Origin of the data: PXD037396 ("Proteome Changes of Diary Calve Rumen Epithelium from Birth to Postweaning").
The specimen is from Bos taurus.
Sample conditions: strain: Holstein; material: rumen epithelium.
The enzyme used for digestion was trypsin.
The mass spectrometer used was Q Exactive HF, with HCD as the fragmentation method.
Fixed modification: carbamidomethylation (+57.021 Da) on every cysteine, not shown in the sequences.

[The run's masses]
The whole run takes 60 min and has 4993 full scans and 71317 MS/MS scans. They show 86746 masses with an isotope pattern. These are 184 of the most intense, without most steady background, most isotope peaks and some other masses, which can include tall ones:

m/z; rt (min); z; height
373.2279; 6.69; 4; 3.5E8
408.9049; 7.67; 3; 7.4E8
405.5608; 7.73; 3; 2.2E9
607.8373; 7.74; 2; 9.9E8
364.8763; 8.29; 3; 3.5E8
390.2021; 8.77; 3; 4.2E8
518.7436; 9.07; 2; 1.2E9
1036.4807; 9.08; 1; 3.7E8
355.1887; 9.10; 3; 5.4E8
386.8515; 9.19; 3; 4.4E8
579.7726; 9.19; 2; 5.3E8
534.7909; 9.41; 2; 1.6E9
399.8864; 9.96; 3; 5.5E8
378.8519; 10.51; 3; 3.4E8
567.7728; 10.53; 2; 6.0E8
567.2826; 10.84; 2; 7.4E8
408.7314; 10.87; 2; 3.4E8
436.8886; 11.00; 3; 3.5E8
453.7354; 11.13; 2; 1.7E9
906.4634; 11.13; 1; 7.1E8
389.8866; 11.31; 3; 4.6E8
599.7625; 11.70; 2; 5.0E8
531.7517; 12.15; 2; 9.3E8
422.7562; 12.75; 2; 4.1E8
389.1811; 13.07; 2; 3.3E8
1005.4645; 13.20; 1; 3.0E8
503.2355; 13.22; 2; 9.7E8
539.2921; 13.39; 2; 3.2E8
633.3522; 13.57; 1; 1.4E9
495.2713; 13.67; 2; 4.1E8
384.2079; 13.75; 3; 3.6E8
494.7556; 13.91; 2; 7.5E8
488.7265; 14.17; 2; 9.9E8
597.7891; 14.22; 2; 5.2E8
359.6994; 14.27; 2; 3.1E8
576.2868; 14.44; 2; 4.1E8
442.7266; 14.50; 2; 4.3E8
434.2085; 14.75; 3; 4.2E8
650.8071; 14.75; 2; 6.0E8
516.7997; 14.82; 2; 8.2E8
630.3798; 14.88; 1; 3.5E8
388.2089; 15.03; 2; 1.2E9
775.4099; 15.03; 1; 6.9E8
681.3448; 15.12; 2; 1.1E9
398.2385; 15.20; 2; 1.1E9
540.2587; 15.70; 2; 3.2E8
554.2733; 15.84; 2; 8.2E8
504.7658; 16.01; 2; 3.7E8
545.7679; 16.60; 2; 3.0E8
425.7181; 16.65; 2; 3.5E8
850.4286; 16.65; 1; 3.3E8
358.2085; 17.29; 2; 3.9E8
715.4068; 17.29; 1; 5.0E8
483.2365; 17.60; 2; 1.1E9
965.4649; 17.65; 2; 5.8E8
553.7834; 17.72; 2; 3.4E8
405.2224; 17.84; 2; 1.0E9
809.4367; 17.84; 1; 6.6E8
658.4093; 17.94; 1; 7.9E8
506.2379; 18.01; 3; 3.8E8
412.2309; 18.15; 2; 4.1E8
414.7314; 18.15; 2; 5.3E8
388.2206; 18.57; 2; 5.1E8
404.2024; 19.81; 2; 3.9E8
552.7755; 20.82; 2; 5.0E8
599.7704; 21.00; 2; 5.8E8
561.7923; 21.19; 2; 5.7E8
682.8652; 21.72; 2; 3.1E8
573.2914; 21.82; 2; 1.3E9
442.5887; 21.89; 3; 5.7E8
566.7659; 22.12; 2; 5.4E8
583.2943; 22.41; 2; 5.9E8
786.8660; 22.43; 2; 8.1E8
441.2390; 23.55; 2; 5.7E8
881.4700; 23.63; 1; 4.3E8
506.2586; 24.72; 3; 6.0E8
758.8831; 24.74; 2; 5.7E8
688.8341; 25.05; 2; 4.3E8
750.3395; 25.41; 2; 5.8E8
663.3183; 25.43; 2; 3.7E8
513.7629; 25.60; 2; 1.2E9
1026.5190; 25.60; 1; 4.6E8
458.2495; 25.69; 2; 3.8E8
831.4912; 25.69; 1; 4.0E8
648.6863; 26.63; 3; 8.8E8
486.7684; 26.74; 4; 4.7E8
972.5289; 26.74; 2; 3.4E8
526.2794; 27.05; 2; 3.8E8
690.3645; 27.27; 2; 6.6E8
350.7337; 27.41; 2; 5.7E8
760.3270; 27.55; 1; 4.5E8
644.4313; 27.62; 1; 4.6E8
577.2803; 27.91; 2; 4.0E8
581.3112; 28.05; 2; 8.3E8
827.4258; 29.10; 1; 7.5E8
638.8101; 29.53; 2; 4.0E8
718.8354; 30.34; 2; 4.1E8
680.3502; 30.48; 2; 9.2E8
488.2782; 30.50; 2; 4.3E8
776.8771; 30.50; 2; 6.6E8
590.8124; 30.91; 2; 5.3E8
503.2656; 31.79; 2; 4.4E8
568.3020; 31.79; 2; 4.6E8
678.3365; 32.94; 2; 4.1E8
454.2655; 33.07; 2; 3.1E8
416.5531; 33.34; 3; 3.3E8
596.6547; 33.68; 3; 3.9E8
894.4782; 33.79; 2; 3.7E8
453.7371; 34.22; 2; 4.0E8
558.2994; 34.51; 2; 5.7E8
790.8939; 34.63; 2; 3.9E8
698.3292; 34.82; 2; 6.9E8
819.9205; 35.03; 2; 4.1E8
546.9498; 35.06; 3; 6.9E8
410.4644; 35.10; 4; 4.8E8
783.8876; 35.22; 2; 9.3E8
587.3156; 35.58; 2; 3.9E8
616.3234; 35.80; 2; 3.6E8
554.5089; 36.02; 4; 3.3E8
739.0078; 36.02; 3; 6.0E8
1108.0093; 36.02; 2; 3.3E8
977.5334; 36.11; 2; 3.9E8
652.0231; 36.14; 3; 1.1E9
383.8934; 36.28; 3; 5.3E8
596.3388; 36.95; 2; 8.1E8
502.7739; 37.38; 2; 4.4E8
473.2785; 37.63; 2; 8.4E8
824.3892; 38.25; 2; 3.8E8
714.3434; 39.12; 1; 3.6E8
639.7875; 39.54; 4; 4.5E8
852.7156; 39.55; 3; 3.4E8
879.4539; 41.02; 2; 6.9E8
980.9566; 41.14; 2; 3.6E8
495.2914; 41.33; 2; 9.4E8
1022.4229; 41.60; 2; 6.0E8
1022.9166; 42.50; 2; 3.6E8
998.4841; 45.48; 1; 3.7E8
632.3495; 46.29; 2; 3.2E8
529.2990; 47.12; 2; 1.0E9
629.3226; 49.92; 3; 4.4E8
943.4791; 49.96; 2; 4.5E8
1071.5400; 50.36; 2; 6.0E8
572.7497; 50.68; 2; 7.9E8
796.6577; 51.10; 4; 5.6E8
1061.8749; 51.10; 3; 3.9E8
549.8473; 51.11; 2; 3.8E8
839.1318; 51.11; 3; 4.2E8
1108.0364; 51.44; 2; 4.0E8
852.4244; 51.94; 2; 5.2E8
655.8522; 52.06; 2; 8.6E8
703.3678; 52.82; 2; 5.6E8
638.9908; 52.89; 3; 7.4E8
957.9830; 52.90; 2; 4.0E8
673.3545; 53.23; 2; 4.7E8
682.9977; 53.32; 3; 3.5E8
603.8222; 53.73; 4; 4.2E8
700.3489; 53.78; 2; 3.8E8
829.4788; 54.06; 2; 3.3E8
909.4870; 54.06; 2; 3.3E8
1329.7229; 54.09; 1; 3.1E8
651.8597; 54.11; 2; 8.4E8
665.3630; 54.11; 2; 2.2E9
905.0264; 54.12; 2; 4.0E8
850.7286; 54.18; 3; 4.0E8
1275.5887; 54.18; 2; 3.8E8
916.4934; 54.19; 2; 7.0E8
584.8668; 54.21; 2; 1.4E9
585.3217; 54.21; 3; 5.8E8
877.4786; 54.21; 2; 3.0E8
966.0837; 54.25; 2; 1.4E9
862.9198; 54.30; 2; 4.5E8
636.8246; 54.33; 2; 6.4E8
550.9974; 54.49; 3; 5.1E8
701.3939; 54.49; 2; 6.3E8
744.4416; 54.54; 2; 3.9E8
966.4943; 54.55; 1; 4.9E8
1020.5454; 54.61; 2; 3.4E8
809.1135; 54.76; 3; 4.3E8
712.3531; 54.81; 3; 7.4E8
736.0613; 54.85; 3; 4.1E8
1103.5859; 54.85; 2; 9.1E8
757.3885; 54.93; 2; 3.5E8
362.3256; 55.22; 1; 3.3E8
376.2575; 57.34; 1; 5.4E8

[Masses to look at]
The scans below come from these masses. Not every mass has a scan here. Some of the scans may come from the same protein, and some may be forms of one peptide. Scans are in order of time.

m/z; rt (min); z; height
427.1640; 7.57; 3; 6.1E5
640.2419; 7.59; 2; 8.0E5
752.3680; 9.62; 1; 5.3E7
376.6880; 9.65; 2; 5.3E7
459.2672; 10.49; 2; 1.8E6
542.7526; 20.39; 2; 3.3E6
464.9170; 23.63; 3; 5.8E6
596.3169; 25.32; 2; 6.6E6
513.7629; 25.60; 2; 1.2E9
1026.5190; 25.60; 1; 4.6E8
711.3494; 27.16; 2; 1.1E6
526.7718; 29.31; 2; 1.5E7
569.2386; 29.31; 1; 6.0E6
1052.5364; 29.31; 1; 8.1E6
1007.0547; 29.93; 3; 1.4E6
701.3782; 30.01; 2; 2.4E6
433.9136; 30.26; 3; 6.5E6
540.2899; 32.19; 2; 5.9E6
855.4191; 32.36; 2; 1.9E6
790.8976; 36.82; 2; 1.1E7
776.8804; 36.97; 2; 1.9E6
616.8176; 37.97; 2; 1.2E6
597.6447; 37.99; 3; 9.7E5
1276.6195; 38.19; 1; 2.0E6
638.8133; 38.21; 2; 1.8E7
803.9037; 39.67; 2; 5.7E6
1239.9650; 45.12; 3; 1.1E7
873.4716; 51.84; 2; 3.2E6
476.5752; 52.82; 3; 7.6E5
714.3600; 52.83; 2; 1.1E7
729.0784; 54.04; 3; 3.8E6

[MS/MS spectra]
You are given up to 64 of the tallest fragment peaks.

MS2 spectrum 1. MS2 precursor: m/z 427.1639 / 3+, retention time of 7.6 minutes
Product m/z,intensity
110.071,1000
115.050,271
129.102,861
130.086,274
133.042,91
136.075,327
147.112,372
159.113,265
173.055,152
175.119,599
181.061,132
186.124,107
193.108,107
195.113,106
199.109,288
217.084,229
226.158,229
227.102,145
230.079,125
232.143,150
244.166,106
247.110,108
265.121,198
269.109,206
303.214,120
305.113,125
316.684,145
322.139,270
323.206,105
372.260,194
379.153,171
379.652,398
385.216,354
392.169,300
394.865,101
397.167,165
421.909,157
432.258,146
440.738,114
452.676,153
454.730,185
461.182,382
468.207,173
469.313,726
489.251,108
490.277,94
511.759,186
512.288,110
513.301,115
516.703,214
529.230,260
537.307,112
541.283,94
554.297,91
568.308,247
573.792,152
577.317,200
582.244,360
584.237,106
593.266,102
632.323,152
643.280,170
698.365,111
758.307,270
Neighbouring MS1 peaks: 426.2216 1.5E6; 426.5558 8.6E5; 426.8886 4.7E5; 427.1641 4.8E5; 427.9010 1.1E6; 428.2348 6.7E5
Matches:
  GGDEYDNHCGR	0.99
Annotation: 110.071: imm H, 115.050: b2, 133.042: imm C(cam), 136.075: imm Y, 175.119: y1, 230.079: b3, 232.143: y2, 265.121: y4++, 322.139: y5++, 379.652: y6++, 392.169: y3, 452.676: y7-NH3++, 461.182: y7++, 516.703: y8-H2O++, 529.230: y4, 643.280: y5, 758.307: y6

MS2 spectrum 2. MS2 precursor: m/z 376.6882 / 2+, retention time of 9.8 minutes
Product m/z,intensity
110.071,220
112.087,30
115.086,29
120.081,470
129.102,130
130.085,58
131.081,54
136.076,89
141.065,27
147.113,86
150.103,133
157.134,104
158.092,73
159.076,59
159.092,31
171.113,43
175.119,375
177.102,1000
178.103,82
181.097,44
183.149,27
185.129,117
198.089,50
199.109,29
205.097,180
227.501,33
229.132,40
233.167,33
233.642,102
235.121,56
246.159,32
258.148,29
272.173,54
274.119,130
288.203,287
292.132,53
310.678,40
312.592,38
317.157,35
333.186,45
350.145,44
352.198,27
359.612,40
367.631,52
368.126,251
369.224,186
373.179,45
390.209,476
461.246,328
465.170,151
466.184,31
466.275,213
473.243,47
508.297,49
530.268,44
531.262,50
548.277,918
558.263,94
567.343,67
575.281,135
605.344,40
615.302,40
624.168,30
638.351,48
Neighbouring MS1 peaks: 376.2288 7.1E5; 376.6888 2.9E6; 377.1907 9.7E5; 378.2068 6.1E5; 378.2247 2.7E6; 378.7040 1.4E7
Matches:
  GFSAGSAR	0.99
Annotation: 112.087: imm R-NH3, 120.081: imm F, 131.081: SA-CO internal, 141.065: SA-H2O internal, 158.092: y1-NH3, 159.076: SA internal, 175.119: y1, 177.102: a2, 205.097: b2, 229.132: y2-NH3, 246.159: y2, 274.119: b3-H2O, 292.132: b3, 333.186: y3, 373.179: y4-NH3, 390.209: y4, 461.246: y5, 530.268: y6-H2O, 548.277: y6

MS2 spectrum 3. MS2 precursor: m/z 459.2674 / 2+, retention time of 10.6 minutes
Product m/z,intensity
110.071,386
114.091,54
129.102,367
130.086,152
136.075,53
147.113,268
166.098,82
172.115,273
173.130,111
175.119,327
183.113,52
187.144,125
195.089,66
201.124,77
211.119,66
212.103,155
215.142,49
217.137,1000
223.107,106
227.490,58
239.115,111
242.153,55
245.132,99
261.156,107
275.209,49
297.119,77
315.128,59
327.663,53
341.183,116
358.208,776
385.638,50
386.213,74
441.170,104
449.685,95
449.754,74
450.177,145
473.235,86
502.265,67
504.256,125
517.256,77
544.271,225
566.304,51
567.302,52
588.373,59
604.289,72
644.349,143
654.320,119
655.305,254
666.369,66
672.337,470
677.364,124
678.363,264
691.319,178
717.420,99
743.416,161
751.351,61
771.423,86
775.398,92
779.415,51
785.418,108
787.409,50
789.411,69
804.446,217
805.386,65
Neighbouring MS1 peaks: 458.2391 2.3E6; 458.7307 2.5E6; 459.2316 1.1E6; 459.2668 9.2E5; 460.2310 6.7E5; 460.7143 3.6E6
Matches:
  LSEAELKK	0.90
Annotation: 129.102: y1-H2O, 130.086: y1-NH3, 147.113: y1, 173.130: a2, 183.113: b2-H2O, 201.124: b2, 275.209: y2, 386.213: b7++, 588.373: y5, 717.420: y6, 771.423: b7, 787.409: y7-NH3, 804.446: y7

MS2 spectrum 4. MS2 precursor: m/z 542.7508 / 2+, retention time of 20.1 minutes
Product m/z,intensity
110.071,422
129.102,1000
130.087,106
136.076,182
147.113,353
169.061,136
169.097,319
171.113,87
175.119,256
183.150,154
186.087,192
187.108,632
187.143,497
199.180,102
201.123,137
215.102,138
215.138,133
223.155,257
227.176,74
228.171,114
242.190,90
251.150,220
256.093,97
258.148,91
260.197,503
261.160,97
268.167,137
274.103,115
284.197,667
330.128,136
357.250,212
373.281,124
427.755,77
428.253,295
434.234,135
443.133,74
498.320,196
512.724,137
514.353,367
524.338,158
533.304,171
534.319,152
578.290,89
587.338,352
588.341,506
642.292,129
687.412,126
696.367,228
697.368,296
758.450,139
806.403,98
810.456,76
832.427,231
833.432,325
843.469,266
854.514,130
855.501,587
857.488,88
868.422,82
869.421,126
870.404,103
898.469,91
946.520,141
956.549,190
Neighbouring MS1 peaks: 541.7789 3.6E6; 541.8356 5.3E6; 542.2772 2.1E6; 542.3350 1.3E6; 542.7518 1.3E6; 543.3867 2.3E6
Matches:
  DVDIAYM(ox)NK	0.50
  DVDNAYM(ox)IK	0.40
Annotation (best match): 129.102: y1-H2O, 130.087: y1-NH3, 136.076: imm Y, 147.113: y1, 187.108: a2, 215.102: b2, 261.160: y2, 330.128: b3, 642.292: y5, 806.403: y7-CH4SO, 870.404: y7
Likely also present: GDTLYVGTTR/2 at m/z 541.78, with 175.119: y1, 274.103: b3, 434.234: y4, 533.304: y5, 696.367: y6

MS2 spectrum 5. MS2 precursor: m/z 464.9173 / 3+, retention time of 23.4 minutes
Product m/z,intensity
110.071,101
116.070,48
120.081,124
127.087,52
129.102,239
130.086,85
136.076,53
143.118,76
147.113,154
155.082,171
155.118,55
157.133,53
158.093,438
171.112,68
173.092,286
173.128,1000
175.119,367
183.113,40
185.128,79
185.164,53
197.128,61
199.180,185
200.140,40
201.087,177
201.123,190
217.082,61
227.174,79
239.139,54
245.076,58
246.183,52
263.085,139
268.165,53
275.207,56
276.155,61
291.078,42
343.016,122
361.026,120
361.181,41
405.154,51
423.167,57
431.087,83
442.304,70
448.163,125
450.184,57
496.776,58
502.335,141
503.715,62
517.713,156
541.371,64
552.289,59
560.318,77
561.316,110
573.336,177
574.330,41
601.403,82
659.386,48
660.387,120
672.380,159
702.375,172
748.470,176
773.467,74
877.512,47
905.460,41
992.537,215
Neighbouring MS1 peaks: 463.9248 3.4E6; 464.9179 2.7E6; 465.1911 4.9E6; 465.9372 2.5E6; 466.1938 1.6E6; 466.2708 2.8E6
Matches:
  TVAEN(deam)EFVNLKK	0.99
Annotation: 120.081: imm F, 129.102: y1-H2O, 130.086: y1-NH3, 147.113: y1, 173.128: a2, 183.113: b2-H2O, 201.123: b2, 275.207: y2, 496.776: y8++, 502.335: y4, 552.289: y9-H2O++, 601.403: y5, 748.470: y6, 877.512: y7, 992.537: y8

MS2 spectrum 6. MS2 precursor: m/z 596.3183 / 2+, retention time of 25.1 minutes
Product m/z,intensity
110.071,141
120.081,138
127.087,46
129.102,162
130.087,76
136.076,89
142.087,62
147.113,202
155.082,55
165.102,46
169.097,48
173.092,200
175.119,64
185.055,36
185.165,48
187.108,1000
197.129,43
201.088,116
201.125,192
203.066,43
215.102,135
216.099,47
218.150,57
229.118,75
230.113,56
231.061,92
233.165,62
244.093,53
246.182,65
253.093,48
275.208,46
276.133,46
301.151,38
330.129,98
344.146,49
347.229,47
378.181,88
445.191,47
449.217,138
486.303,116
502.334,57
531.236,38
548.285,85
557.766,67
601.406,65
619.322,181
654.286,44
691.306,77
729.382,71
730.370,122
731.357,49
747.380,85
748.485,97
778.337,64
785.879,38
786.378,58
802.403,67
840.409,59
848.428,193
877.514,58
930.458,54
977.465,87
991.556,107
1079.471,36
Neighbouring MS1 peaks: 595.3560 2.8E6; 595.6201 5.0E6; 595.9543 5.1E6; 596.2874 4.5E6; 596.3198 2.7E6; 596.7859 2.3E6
Relative to scan 5, this peptide measures about 201.11 Da lighter. The peaks in common include scan 5's y1, y2, y4, y5, y6 and y7.
Matches:
  AENEFVNLKK	0.99
Annotation: 120.081: imm F, 129.102: y1-H2O, 130.087: y1-NH3, 147.113: y1, 173.092: a2, 201.088: b2, 275.208: y2, 502.334: y4, 601.406: y5, 748.485: y6, 877.514: y7, 991.556: y8

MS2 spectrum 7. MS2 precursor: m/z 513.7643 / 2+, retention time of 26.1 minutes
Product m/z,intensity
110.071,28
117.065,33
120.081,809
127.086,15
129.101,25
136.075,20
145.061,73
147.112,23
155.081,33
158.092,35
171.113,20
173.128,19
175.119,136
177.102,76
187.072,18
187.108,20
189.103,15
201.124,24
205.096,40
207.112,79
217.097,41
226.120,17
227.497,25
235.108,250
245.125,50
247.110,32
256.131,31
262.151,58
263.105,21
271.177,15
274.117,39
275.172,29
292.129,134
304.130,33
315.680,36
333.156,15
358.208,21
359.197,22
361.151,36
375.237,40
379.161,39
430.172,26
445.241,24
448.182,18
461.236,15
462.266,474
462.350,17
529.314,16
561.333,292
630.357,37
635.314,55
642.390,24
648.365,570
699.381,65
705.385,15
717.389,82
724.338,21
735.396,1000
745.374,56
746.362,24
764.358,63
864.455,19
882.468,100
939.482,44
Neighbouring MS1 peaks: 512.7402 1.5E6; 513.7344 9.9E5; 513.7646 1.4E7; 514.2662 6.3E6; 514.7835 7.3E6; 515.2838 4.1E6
Matches:
  SGFSSVSLSR	0.99
Annotation: 117.065: a2, 120.081: imm F, 145.061: b2, 158.092: y1-NH3, 173.128: SL-CO internal, 175.119: y1, 177.102: GF-CO internal, 187.108: SV internal, 201.124: SL internal, 205.096: GF internal, 207.112: FS-CO internal, 217.097: FS-H2O internal, 235.108: FS internal, 245.125: y2-NH3, 262.151: y2, 274.117: b3-H2O, 292.129: b3, 315.680: y6-H2O++, 358.208: y3-NH3, 359.197: y7-H2O++, 361.151: b4-H2O, 375.237: y3, 379.161: b4, 445.241: y4-NH3, 448.182: b5-H2O, 461.236: y9-H2O++, 462.266: y4, 561.333: y5, 630.357: y6-H2O, 648.365: y6, 717.389: y7-H2O, 735.396: y7, 864.455: y8-H2O, 882.468: y8, 939.482: y9

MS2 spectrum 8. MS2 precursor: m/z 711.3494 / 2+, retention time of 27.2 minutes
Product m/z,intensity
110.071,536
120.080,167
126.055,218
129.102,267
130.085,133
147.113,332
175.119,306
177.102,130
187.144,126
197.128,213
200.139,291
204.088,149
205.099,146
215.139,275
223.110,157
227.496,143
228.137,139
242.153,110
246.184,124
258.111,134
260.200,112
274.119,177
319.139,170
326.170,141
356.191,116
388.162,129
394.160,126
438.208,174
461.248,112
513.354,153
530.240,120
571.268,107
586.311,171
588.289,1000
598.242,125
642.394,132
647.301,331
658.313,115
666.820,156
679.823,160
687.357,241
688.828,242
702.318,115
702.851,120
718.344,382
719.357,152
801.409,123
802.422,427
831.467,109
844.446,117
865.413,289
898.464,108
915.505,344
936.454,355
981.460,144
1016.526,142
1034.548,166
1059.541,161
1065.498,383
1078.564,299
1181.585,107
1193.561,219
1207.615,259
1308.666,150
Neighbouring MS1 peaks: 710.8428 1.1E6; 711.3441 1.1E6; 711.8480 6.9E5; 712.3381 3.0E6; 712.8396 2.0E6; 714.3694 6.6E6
Matches:
  GFSAGSAR(cit)VPGVCR	0.40
  something else	0.60
Annotation: 120.080: imm F, 175.119: y1, 177.102: a2, 205.099: b2, 274.119: b3-H2O, 571.268: y5-NH3, 588.289: y5, 687.357: y6, 702.851: parent-NH3++, 844.446: y7, 898.464: y8-NH3, 1059.541: y10

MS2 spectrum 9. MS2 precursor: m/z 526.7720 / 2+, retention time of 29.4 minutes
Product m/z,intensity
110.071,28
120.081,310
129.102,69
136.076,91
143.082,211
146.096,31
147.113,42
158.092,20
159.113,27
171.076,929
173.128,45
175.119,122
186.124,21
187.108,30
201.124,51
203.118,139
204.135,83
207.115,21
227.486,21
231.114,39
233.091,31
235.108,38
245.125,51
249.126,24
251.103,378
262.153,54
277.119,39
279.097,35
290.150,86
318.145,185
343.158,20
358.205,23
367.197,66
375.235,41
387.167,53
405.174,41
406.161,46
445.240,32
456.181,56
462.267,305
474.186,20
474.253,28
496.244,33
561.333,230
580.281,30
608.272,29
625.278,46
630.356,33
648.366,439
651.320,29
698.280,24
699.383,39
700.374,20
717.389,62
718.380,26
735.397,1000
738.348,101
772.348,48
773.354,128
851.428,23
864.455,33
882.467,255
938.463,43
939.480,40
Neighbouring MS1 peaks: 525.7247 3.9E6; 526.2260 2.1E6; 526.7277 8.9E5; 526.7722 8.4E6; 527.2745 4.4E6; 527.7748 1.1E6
Relative to scan 7, this peptide measures about 26.02 Da heavier. Recurring here: that scan's y2, y3, y4, y5, y6, y7, y8 and y9. Moved by the same mass: that scan's b2 to 171.076, b3 to 318.145, b4 to 405.174.
Matches:
  (+26)-SGFSSVSLSR	0.85
  something else	0.15
Annotation: 120.081: imm F, 143.082: a2, 158.092: y1-NH3, 159.113: SV-CO internal, 171.076: b2, 173.128: SL-CO internal, 175.119: y1, 187.108: SV internal, 201.124: SL internal, 207.115: FS-CO internal, 235.108: FS internal, 245.125: y2-NH3, 262.153: y2, 290.150: a3, 318.145: b3, 358.205: y3-NH3, 375.235: y3, 387.167: b4-H2O, 405.174: b4, 445.240: y4-NH3, 462.267: y4, 561.333: y5, 630.356: y6-H2O, 648.366: y6, 717.389: y7-H2O, 718.380: y7-NH3, 735.397: y7, 864.455: y8-H2O, 882.467: y8, 939.480: y9

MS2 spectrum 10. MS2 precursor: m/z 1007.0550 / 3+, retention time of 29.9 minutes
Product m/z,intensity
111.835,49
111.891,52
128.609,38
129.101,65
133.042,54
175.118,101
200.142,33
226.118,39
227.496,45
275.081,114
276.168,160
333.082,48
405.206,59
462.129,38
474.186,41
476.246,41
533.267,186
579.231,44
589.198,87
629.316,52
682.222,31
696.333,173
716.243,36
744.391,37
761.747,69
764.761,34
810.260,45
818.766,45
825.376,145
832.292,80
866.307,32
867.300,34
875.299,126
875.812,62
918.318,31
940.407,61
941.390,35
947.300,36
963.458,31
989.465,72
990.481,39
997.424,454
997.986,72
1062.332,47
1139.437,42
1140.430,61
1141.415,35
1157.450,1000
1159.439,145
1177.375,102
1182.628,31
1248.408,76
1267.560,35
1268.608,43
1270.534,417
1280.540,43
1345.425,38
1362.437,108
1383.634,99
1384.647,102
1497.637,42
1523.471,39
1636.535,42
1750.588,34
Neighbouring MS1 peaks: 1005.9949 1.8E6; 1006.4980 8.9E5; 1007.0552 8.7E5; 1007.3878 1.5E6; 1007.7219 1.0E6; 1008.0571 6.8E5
Matches:
  DKDDDGGEDDDANCNLICGDEYGAETR	0.99
Annotation: 133.042: imm C(cam), 175.118: y1, 226.118: b2-H2O, 275.081: NC internal, 276.168: y2, 405.206: y3, 462.129: CGDE internal, 474.186: b4, 476.246: y4, 533.267: y5, 579.231: y10++, 589.198: b11++, 696.333: y6, 761.747: b14++, 810.260: b15-NH3++, 818.766: b15++, 825.376: y7, 832.292: b8, 866.307: b16-H2O++, 875.299: b16++, 940.407: y8, 997.424: y9, 1062.332: b10, 1139.437: y10-H2O, 1140.430: y10-NH3, 1157.450: y10, 1177.375: b11, 1248.408: b12, 1270.534: y11, 1345.425: b13-NH3, 1362.437: b13, 1383.634: y12, 1384.647: y12 13C, 1497.637: y13, 1636.535: b15

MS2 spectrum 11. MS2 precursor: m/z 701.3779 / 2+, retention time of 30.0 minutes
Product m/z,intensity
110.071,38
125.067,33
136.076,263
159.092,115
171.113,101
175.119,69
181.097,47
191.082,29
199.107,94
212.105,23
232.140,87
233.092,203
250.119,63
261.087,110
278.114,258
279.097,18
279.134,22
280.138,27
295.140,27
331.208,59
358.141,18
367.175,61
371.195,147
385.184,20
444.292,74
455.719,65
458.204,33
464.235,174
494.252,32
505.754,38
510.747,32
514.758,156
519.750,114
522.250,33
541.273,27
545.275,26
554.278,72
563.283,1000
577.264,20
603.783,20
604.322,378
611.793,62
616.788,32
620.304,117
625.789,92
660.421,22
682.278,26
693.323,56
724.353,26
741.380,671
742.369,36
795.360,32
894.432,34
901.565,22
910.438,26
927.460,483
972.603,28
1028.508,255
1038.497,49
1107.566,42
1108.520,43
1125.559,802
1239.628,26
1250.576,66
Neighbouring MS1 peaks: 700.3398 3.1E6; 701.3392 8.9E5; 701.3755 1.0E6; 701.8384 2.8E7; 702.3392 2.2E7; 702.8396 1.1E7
Matches:
  GNEEAQIFRPLK	0.65
  EGQTRLIRDGEK	0.10
  something else	0.25
Annotation (best match): 660.421: y5, 901.565: y7, 972.603: y8

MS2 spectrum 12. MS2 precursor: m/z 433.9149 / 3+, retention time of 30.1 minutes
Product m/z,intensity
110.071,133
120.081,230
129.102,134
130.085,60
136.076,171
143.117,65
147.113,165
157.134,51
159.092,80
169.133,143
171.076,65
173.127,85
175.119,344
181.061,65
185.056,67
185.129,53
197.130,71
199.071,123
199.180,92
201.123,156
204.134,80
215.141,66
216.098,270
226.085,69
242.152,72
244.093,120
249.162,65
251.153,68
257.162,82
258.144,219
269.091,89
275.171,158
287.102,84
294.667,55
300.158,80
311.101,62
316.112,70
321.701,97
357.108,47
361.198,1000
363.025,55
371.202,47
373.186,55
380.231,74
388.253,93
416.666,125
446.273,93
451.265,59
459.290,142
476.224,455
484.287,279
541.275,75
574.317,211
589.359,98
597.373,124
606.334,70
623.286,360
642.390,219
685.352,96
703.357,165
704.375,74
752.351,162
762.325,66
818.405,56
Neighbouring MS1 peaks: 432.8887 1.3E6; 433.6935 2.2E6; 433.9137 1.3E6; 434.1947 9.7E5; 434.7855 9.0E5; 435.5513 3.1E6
Matches:
  NKLAGLEDALQK	0.99
Annotation: 129.102: y1-H2O, 130.085: y1-NH3, 147.113: y1, 257.162: y2-H2O, 258.144: y2-NH3, 275.171: y2, 316.112: EDA internal, 388.253: y3, 459.290: y4, 484.287: b5, 574.317: y5, 597.373: b6, 685.352: y6-H2O, 703.357: y6

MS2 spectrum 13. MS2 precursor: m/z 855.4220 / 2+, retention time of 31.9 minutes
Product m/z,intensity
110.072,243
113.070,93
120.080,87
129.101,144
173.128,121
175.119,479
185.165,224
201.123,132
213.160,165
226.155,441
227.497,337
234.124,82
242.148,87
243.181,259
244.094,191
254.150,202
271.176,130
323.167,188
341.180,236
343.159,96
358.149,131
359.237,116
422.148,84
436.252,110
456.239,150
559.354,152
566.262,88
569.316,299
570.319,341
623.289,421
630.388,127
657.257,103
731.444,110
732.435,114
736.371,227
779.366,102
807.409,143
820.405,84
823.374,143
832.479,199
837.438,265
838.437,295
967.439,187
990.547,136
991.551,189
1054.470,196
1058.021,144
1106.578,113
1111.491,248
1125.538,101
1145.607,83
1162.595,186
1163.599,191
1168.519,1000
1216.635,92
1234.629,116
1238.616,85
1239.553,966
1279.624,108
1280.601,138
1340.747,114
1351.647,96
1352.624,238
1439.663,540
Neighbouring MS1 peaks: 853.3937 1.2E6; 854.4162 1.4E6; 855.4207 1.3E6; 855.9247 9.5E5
Matches:
  R(cit)ISIAGGSCAIGGGYGGR	0.85
  something else	0.15
Annotation: 173.128: IS-CO internal, 175.119: y1, 201.123: IS internal, 242.148: IAG internal, 243.181: a2, 254.150: b2-NH3, 271.176: b2, 341.180: b3-NH3, 566.262: y6, 623.289: y7, 736.371: y8, 807.409: y9, 967.439: y10, 1054.470: y11, 1111.491: y12, 1168.519: y13, 1239.553: y14, 1352.624: y15, 1439.663: y16

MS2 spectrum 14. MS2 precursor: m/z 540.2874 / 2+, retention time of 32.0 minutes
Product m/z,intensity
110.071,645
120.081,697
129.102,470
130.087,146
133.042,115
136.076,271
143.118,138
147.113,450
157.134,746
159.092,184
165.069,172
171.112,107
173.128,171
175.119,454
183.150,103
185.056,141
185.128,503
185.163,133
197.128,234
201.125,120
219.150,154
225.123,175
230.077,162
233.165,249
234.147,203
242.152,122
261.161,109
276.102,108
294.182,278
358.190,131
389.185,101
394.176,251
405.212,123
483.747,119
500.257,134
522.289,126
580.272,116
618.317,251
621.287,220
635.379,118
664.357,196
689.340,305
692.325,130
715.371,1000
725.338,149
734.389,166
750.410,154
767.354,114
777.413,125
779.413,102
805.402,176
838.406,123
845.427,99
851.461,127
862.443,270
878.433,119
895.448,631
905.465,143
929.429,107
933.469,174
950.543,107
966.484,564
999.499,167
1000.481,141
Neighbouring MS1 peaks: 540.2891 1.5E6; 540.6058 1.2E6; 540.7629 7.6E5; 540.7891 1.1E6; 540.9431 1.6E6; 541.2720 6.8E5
Matches:
  LAGLEDALQK plus a sodium ion in place of a proton (+21.982 Da), site not determined	0.90
Annotation: 129.102: y1-H2O, 130.087: y1-NH3, 147.113: y1, 157.134: a2, 185.128: b2, 242.152: b3, 483.747: y9++, 621.287: b6, 692.325: b7, 725.338: y6, 777.413: a8, 805.402: b8, 878.433: y8-NH3, 895.448: y8, 905.465: a9, 933.469: b9, 966.484: y9

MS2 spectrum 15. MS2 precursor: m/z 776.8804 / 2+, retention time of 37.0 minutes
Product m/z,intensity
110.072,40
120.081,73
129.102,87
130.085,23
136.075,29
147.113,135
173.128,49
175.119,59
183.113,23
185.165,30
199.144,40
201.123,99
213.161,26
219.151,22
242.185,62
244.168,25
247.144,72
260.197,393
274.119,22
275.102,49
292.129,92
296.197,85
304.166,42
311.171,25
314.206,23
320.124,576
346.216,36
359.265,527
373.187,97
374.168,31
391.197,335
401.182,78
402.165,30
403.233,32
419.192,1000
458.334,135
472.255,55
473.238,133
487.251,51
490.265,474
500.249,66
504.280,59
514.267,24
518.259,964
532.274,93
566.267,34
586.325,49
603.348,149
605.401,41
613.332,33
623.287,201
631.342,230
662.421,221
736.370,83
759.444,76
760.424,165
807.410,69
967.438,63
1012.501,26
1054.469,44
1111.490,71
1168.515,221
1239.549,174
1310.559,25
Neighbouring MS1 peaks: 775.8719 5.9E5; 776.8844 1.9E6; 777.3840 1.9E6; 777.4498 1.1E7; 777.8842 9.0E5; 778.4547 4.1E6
Against scan 13, the neutral mass is about 157.08 Da lighter. Recurring here: scan 13's y7, y8, y9, y10, y11, y12, y13 and y14.
Matches:
  ISIAGGSCAIGGGYGGR	0.99
Annotation: 136.075: imm Y, 173.128: a2, 175.119: y1, 183.113: b2-H2O, 201.123: b2, 296.197: b3-H2O, 314.206: b3, 566.267: y6, 623.287: y7, 736.370: y8, 807.410: y9, 967.438: y10, 1054.469: y11, 1111.490: y12, 1168.515: y13, 1239.549: y14

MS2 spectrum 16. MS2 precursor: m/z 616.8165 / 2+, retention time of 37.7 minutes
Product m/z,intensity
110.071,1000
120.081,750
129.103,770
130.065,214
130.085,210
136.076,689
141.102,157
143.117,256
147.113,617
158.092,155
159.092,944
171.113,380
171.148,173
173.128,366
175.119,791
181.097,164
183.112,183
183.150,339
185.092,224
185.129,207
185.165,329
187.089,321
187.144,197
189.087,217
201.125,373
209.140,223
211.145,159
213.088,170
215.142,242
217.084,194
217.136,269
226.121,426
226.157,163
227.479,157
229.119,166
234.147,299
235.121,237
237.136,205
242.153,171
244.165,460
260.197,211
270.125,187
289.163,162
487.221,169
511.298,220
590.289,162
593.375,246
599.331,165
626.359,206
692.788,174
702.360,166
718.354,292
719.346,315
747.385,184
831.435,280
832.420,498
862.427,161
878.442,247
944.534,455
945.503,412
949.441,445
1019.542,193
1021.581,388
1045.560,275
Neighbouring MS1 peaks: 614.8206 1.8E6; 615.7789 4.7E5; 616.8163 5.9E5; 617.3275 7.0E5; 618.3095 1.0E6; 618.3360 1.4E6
Matches:
  WTLLQ(deam)EQGTR	0.90
Annotation: 158.092: y1-NH3, 159.092: imm W, 175.119: y1, 270.125: b2-H2O, 590.289: y5, 719.346: y6, 832.420: y7, 945.503: y8

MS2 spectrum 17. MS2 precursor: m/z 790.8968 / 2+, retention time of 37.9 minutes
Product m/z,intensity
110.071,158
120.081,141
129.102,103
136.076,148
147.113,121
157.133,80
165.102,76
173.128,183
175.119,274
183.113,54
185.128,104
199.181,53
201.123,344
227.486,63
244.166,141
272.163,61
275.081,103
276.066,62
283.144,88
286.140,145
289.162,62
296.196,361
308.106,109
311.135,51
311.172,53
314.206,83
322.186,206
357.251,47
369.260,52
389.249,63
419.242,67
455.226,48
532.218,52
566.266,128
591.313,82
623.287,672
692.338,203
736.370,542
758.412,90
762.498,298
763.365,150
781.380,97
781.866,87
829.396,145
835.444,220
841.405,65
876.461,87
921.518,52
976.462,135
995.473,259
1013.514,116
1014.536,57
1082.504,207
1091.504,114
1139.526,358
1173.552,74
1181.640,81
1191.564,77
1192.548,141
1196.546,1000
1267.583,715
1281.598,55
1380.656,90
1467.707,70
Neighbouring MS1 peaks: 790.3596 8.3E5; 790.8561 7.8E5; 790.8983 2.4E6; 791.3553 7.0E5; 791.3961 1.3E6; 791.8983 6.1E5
Matches:
  ISIAGGSCVIGGGYGGR	0.99
Annotation: 136.076: imm Y, 157.133: IA-CO internal, 173.128: a2, 175.119: y1, 183.113: b2-H2O, 185.128: IA internal, 201.123: b2, 272.163: SIA internal, 289.162: y3, 296.196: b3-H2O, 314.206: b3, 566.266: y6, 623.287: y7, 736.370: y8, 835.444: y9, 995.473: y10, 1082.504: y11, 1139.526: y12, 1196.546: y13, 1267.583: y14, 1380.656: y15, 1467.707: y16

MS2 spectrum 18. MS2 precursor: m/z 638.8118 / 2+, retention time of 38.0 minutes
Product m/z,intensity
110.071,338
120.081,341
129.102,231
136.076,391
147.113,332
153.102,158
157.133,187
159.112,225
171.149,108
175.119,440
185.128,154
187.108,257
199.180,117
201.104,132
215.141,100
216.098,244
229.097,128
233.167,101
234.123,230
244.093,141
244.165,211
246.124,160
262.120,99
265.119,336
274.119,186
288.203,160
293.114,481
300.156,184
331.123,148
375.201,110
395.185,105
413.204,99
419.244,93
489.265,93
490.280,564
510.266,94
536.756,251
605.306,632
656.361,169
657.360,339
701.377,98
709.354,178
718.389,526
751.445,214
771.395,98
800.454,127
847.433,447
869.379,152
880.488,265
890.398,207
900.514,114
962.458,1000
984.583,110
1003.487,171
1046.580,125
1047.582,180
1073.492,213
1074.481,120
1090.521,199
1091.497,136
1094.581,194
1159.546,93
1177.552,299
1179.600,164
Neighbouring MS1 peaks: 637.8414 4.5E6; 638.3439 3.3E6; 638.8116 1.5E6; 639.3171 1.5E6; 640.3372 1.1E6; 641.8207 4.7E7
Matches:
  VSQDELDAMIR	0.99
Annotation: 159.112: a2, 175.119: y1, 187.108: b2, 288.203: y2, 300.156: LDA internal, 331.123: SQD internal, 419.244: y3, 490.280: y4, 536.756: y9-H2O++, 605.306: y5, 718.389: y6, 847.433: y7, 962.458: y8, 1073.492: y9-NH3, 1090.521: y9, 1159.546: y10-H2O, 1177.552: y10

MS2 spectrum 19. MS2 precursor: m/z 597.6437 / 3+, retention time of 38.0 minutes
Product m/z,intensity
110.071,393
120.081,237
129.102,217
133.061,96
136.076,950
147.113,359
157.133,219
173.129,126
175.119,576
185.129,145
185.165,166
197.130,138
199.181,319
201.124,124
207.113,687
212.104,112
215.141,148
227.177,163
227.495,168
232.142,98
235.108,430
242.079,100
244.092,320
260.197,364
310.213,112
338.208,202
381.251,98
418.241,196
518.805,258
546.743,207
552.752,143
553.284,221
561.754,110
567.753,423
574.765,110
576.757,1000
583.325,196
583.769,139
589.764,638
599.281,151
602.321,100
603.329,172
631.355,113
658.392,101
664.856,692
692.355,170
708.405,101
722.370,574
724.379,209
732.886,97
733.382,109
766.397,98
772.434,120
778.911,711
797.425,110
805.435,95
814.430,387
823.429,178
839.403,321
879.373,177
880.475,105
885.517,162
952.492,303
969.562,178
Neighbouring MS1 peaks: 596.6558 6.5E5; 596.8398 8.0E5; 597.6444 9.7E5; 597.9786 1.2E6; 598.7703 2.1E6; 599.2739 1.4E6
Matches:
  YALDYETLIRPHSGR	0.99
Annotation: 110.071: imm H, 136.076: imm Y, 175.119: y1, 207.113: a2, 232.142: y2, 235.108: b2, 518.805: y9++, 553.284: y5, 583.325: y10++, 664.856: y11++, 692.355: y6-NH3, 722.370: y12++, 778.911: y13++, 805.435: y7-NH3, 814.430: y14++

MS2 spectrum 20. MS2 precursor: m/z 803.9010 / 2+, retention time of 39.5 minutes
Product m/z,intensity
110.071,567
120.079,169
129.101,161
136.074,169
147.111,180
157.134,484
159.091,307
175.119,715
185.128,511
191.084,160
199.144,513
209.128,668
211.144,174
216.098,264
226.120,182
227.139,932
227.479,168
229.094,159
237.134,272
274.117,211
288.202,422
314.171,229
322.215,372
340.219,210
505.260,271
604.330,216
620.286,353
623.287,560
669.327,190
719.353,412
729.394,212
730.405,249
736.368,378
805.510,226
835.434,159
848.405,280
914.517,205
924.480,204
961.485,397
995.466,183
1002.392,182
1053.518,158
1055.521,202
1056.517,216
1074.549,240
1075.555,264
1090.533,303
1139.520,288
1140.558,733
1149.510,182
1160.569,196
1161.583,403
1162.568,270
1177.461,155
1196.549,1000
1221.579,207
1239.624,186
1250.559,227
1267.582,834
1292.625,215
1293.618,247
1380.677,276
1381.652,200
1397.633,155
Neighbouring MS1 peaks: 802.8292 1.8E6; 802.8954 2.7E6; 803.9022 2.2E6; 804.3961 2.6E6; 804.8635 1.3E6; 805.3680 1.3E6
Against scan 17, this peptide measures about 26.01 Da heavier. The peaks in common include that scan's y7, y8, y9, y10, y12, y13, y14 and y15. Shifted by that mass: scan 17's b3 to 340.219.
Matches:
  (+26)-ISIAGGSCVIGGGYGGR	0.85
  something else	0.15
Annotation: 136.074: imm Y, 175.119: y1, 199.144: a2, 209.128: b2-H2O, 227.139: b2, 322.215: b3-H2O, 340.219: b3, 623.287: y7, 719.353: y8-NH3, 736.368: y8, 835.434: y9, 995.466: y10, 1139.520: y12, 1196.549: y13, 1250.559: y14-NH3, 1267.582: y14, 1380.677: y15

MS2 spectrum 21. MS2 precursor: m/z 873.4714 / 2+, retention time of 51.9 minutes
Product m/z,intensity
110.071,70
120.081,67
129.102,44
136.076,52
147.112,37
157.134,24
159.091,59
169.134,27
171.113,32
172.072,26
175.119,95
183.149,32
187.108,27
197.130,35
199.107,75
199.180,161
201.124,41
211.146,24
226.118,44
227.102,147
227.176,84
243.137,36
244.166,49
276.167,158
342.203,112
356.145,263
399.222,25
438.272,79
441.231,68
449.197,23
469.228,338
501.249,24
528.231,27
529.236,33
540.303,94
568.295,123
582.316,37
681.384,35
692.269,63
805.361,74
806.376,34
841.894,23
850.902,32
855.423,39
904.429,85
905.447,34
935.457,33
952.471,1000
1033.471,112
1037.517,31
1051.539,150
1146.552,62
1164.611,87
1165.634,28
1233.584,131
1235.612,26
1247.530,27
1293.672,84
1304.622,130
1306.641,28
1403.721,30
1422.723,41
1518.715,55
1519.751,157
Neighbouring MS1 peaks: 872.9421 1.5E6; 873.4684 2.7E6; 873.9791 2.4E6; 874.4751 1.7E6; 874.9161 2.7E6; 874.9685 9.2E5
Matches:
  LIPEELVPTYSLDTR	0.99
Annotation: 136.076: imm Y, 169.134: VP-CO internal, 171.113: PT-CO internal, 175.119: y1, 183.149: IP-CO internal, 197.130: VP internal, 199.107: PT internal, 199.180: a2, 201.124: SL internal, 211.146: IP internal, 227.102: PE internal, 227.176: b2, 243.137: EL internal, 276.167: y2, 342.203: ELV internal, 356.145: PEE internal, 469.228: IPEE internal, 568.295: PEELV internal, 582.316: b5, 855.423: y7, 935.457: y8-NH3, 952.471: y8, 1051.539: y9, 1164.611: y10, 1293.672: y11, 1422.723: y12, 1519.751: y13

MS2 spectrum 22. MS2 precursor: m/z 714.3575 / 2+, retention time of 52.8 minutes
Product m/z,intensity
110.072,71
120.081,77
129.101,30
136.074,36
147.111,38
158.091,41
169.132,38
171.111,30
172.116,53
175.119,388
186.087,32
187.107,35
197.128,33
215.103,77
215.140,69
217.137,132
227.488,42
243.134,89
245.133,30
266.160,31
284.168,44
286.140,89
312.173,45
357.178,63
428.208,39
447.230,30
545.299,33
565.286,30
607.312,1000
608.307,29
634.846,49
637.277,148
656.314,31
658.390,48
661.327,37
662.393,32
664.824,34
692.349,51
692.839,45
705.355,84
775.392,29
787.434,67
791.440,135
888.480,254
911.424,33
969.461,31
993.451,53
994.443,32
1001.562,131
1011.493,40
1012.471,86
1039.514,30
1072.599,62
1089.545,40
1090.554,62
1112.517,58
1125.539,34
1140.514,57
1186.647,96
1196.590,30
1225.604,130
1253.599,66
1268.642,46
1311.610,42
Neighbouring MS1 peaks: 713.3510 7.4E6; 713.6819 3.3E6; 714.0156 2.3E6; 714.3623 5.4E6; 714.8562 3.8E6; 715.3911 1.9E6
Matches:
  VDALTDEINFLR with a sodium ion in place of a proton (+21.982 Da) (unlocalised)	0.90
Annotation: 120.081: imm F, 158.091: y1-NH3, 175.119: y1, 187.107: a2, 197.128: LT-H2O internal, 215.103: b2, 215.140: LT internal, 243.134: EI internal, 286.140: b3, 357.178: EIN internal, 607.312: y10++, 637.277: b6, 656.314: y11-NH3++, 662.393: y5, 664.824: y11++, 705.355: parent-H2O++, 791.440: y6, 911.424: y7-NH3, 993.451: b9, 1011.493: y8-H2O, 1012.471: y8-NH3, 1112.517: a10, 1125.539: y9-NH3, 1140.514: b10, 1196.590: y10-NH3, 1225.604: a11, 1253.599: b11, 1311.610: y11-NH3

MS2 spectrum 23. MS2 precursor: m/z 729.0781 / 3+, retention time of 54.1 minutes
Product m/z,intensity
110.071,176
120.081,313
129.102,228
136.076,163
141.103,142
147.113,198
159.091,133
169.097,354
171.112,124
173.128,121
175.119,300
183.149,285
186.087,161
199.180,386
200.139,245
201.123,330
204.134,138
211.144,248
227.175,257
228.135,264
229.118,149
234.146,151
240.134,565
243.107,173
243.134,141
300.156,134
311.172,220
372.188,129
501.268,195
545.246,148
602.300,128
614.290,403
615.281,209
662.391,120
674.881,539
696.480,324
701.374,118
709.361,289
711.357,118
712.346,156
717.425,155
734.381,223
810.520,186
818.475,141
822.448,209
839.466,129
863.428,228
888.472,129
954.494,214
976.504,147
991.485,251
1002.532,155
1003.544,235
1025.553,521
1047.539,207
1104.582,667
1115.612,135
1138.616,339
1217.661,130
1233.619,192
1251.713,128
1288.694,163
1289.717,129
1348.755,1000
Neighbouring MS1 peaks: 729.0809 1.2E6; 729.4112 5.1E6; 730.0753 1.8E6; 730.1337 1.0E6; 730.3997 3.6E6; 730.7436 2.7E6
Matches:
  KFESEILEAISQNPVVIIR	0.75
  something else	0.25
Annotation: 120.081: imm F, 175.119: y1, 696.480: y6, 717.425: y13-H2O++, 734.381: b6, 810.520: y7, 976.504: b8, 1047.539: b9

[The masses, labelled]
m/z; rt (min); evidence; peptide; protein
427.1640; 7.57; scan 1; GGDEYDNHCGR; M6PR
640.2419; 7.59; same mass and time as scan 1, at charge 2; GGDEYDNHCGR; M6PR
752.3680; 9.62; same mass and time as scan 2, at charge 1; GFSAGSAR; KRT6A
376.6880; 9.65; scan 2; GFSAGSAR; KRT6A
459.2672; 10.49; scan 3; LSEAELKK; CALML5
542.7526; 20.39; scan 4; DVDIAYM(ox)NK (only a guess); a variant or close relative of KRT6A, if the peptide is right
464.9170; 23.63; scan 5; TVAEN(deam)EFVNLKK; KRT6A
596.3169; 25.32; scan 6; AENEFVNLKK; KRT6A
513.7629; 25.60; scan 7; SGFSSVSLSR; KRT6A
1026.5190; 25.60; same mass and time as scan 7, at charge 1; SGFSSVSLSR; KRT6A
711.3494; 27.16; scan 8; GFSAGSAR(cit)VPGVCR (only a guess); KRT6A, if the peptide is right
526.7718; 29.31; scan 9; (+26)-SGFSSVSLSR; KRT6A
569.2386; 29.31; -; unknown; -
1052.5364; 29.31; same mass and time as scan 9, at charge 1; (+26)-SGFSSVSLSR; KRT6A
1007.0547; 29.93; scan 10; DKDDDGGEDDDANCNLICGDEYGAETR; DHX9
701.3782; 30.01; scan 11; GNEEAQIFRPLK (uncertain); EFTUD2, if the peptide is right
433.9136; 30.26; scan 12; NKLAGLEDALQK; a variant or close relative of KRT6A
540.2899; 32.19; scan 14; LAGLEDALQK with a sodium ion in place of a proton (+21.982 Da); the site is not settled; a variant or close relative of KRT6A
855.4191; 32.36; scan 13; R(cit)ISIAGGSCAIGGGYGGR; KRT6A
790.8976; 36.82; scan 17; ISIAGGSCVIGGGYGGR; a variant or close relative of KRT6A
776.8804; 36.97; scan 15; ISIAGGSCAIGGGYGGR; KRT6A
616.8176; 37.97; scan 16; WTLLQ(deam)EQGTR; a variant or close relative of KRT6A
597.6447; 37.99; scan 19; YALDYETLIRPHSGR; MRPS34
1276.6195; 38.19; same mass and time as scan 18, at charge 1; VSQDELDAMIR; CALML5
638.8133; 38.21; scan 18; VSQDELDAMIR; CALML5
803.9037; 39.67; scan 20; (+26)-ISIAGGSCVIGGGYGGR; a variant or close relative of KRT6A
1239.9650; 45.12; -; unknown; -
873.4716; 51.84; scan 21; LIPEELVPTYSLDTR; EML2
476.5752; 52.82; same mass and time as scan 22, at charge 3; VDALTDEINFLR + a sodium ion in place of a proton (+21.982 Da) (site open); KRT6A
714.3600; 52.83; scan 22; VDALTDEINFLR and a sodium ion in place of a proton (+21.982 Da), position not fixed by the fragments; KRT6A
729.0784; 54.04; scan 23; KFESEILEAISQNPVVIIR (uncertain); DHX9, if the peptide is right

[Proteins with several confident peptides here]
- Scans 2, 5, 6, 7, 9, 12, 13, 14, 15, 16, 17, 20 and 22: 11 peptides of KRT6A protein (KRT6A, A4FV94) or of its close relatives. Scans 4 and 8 may belong here too.
- Scans 3 and 18: 2 peptides of CALML5 protein (CALML5, A4IFQ6). These scans cover residues 44-51 and 116-126 of its 148 residues.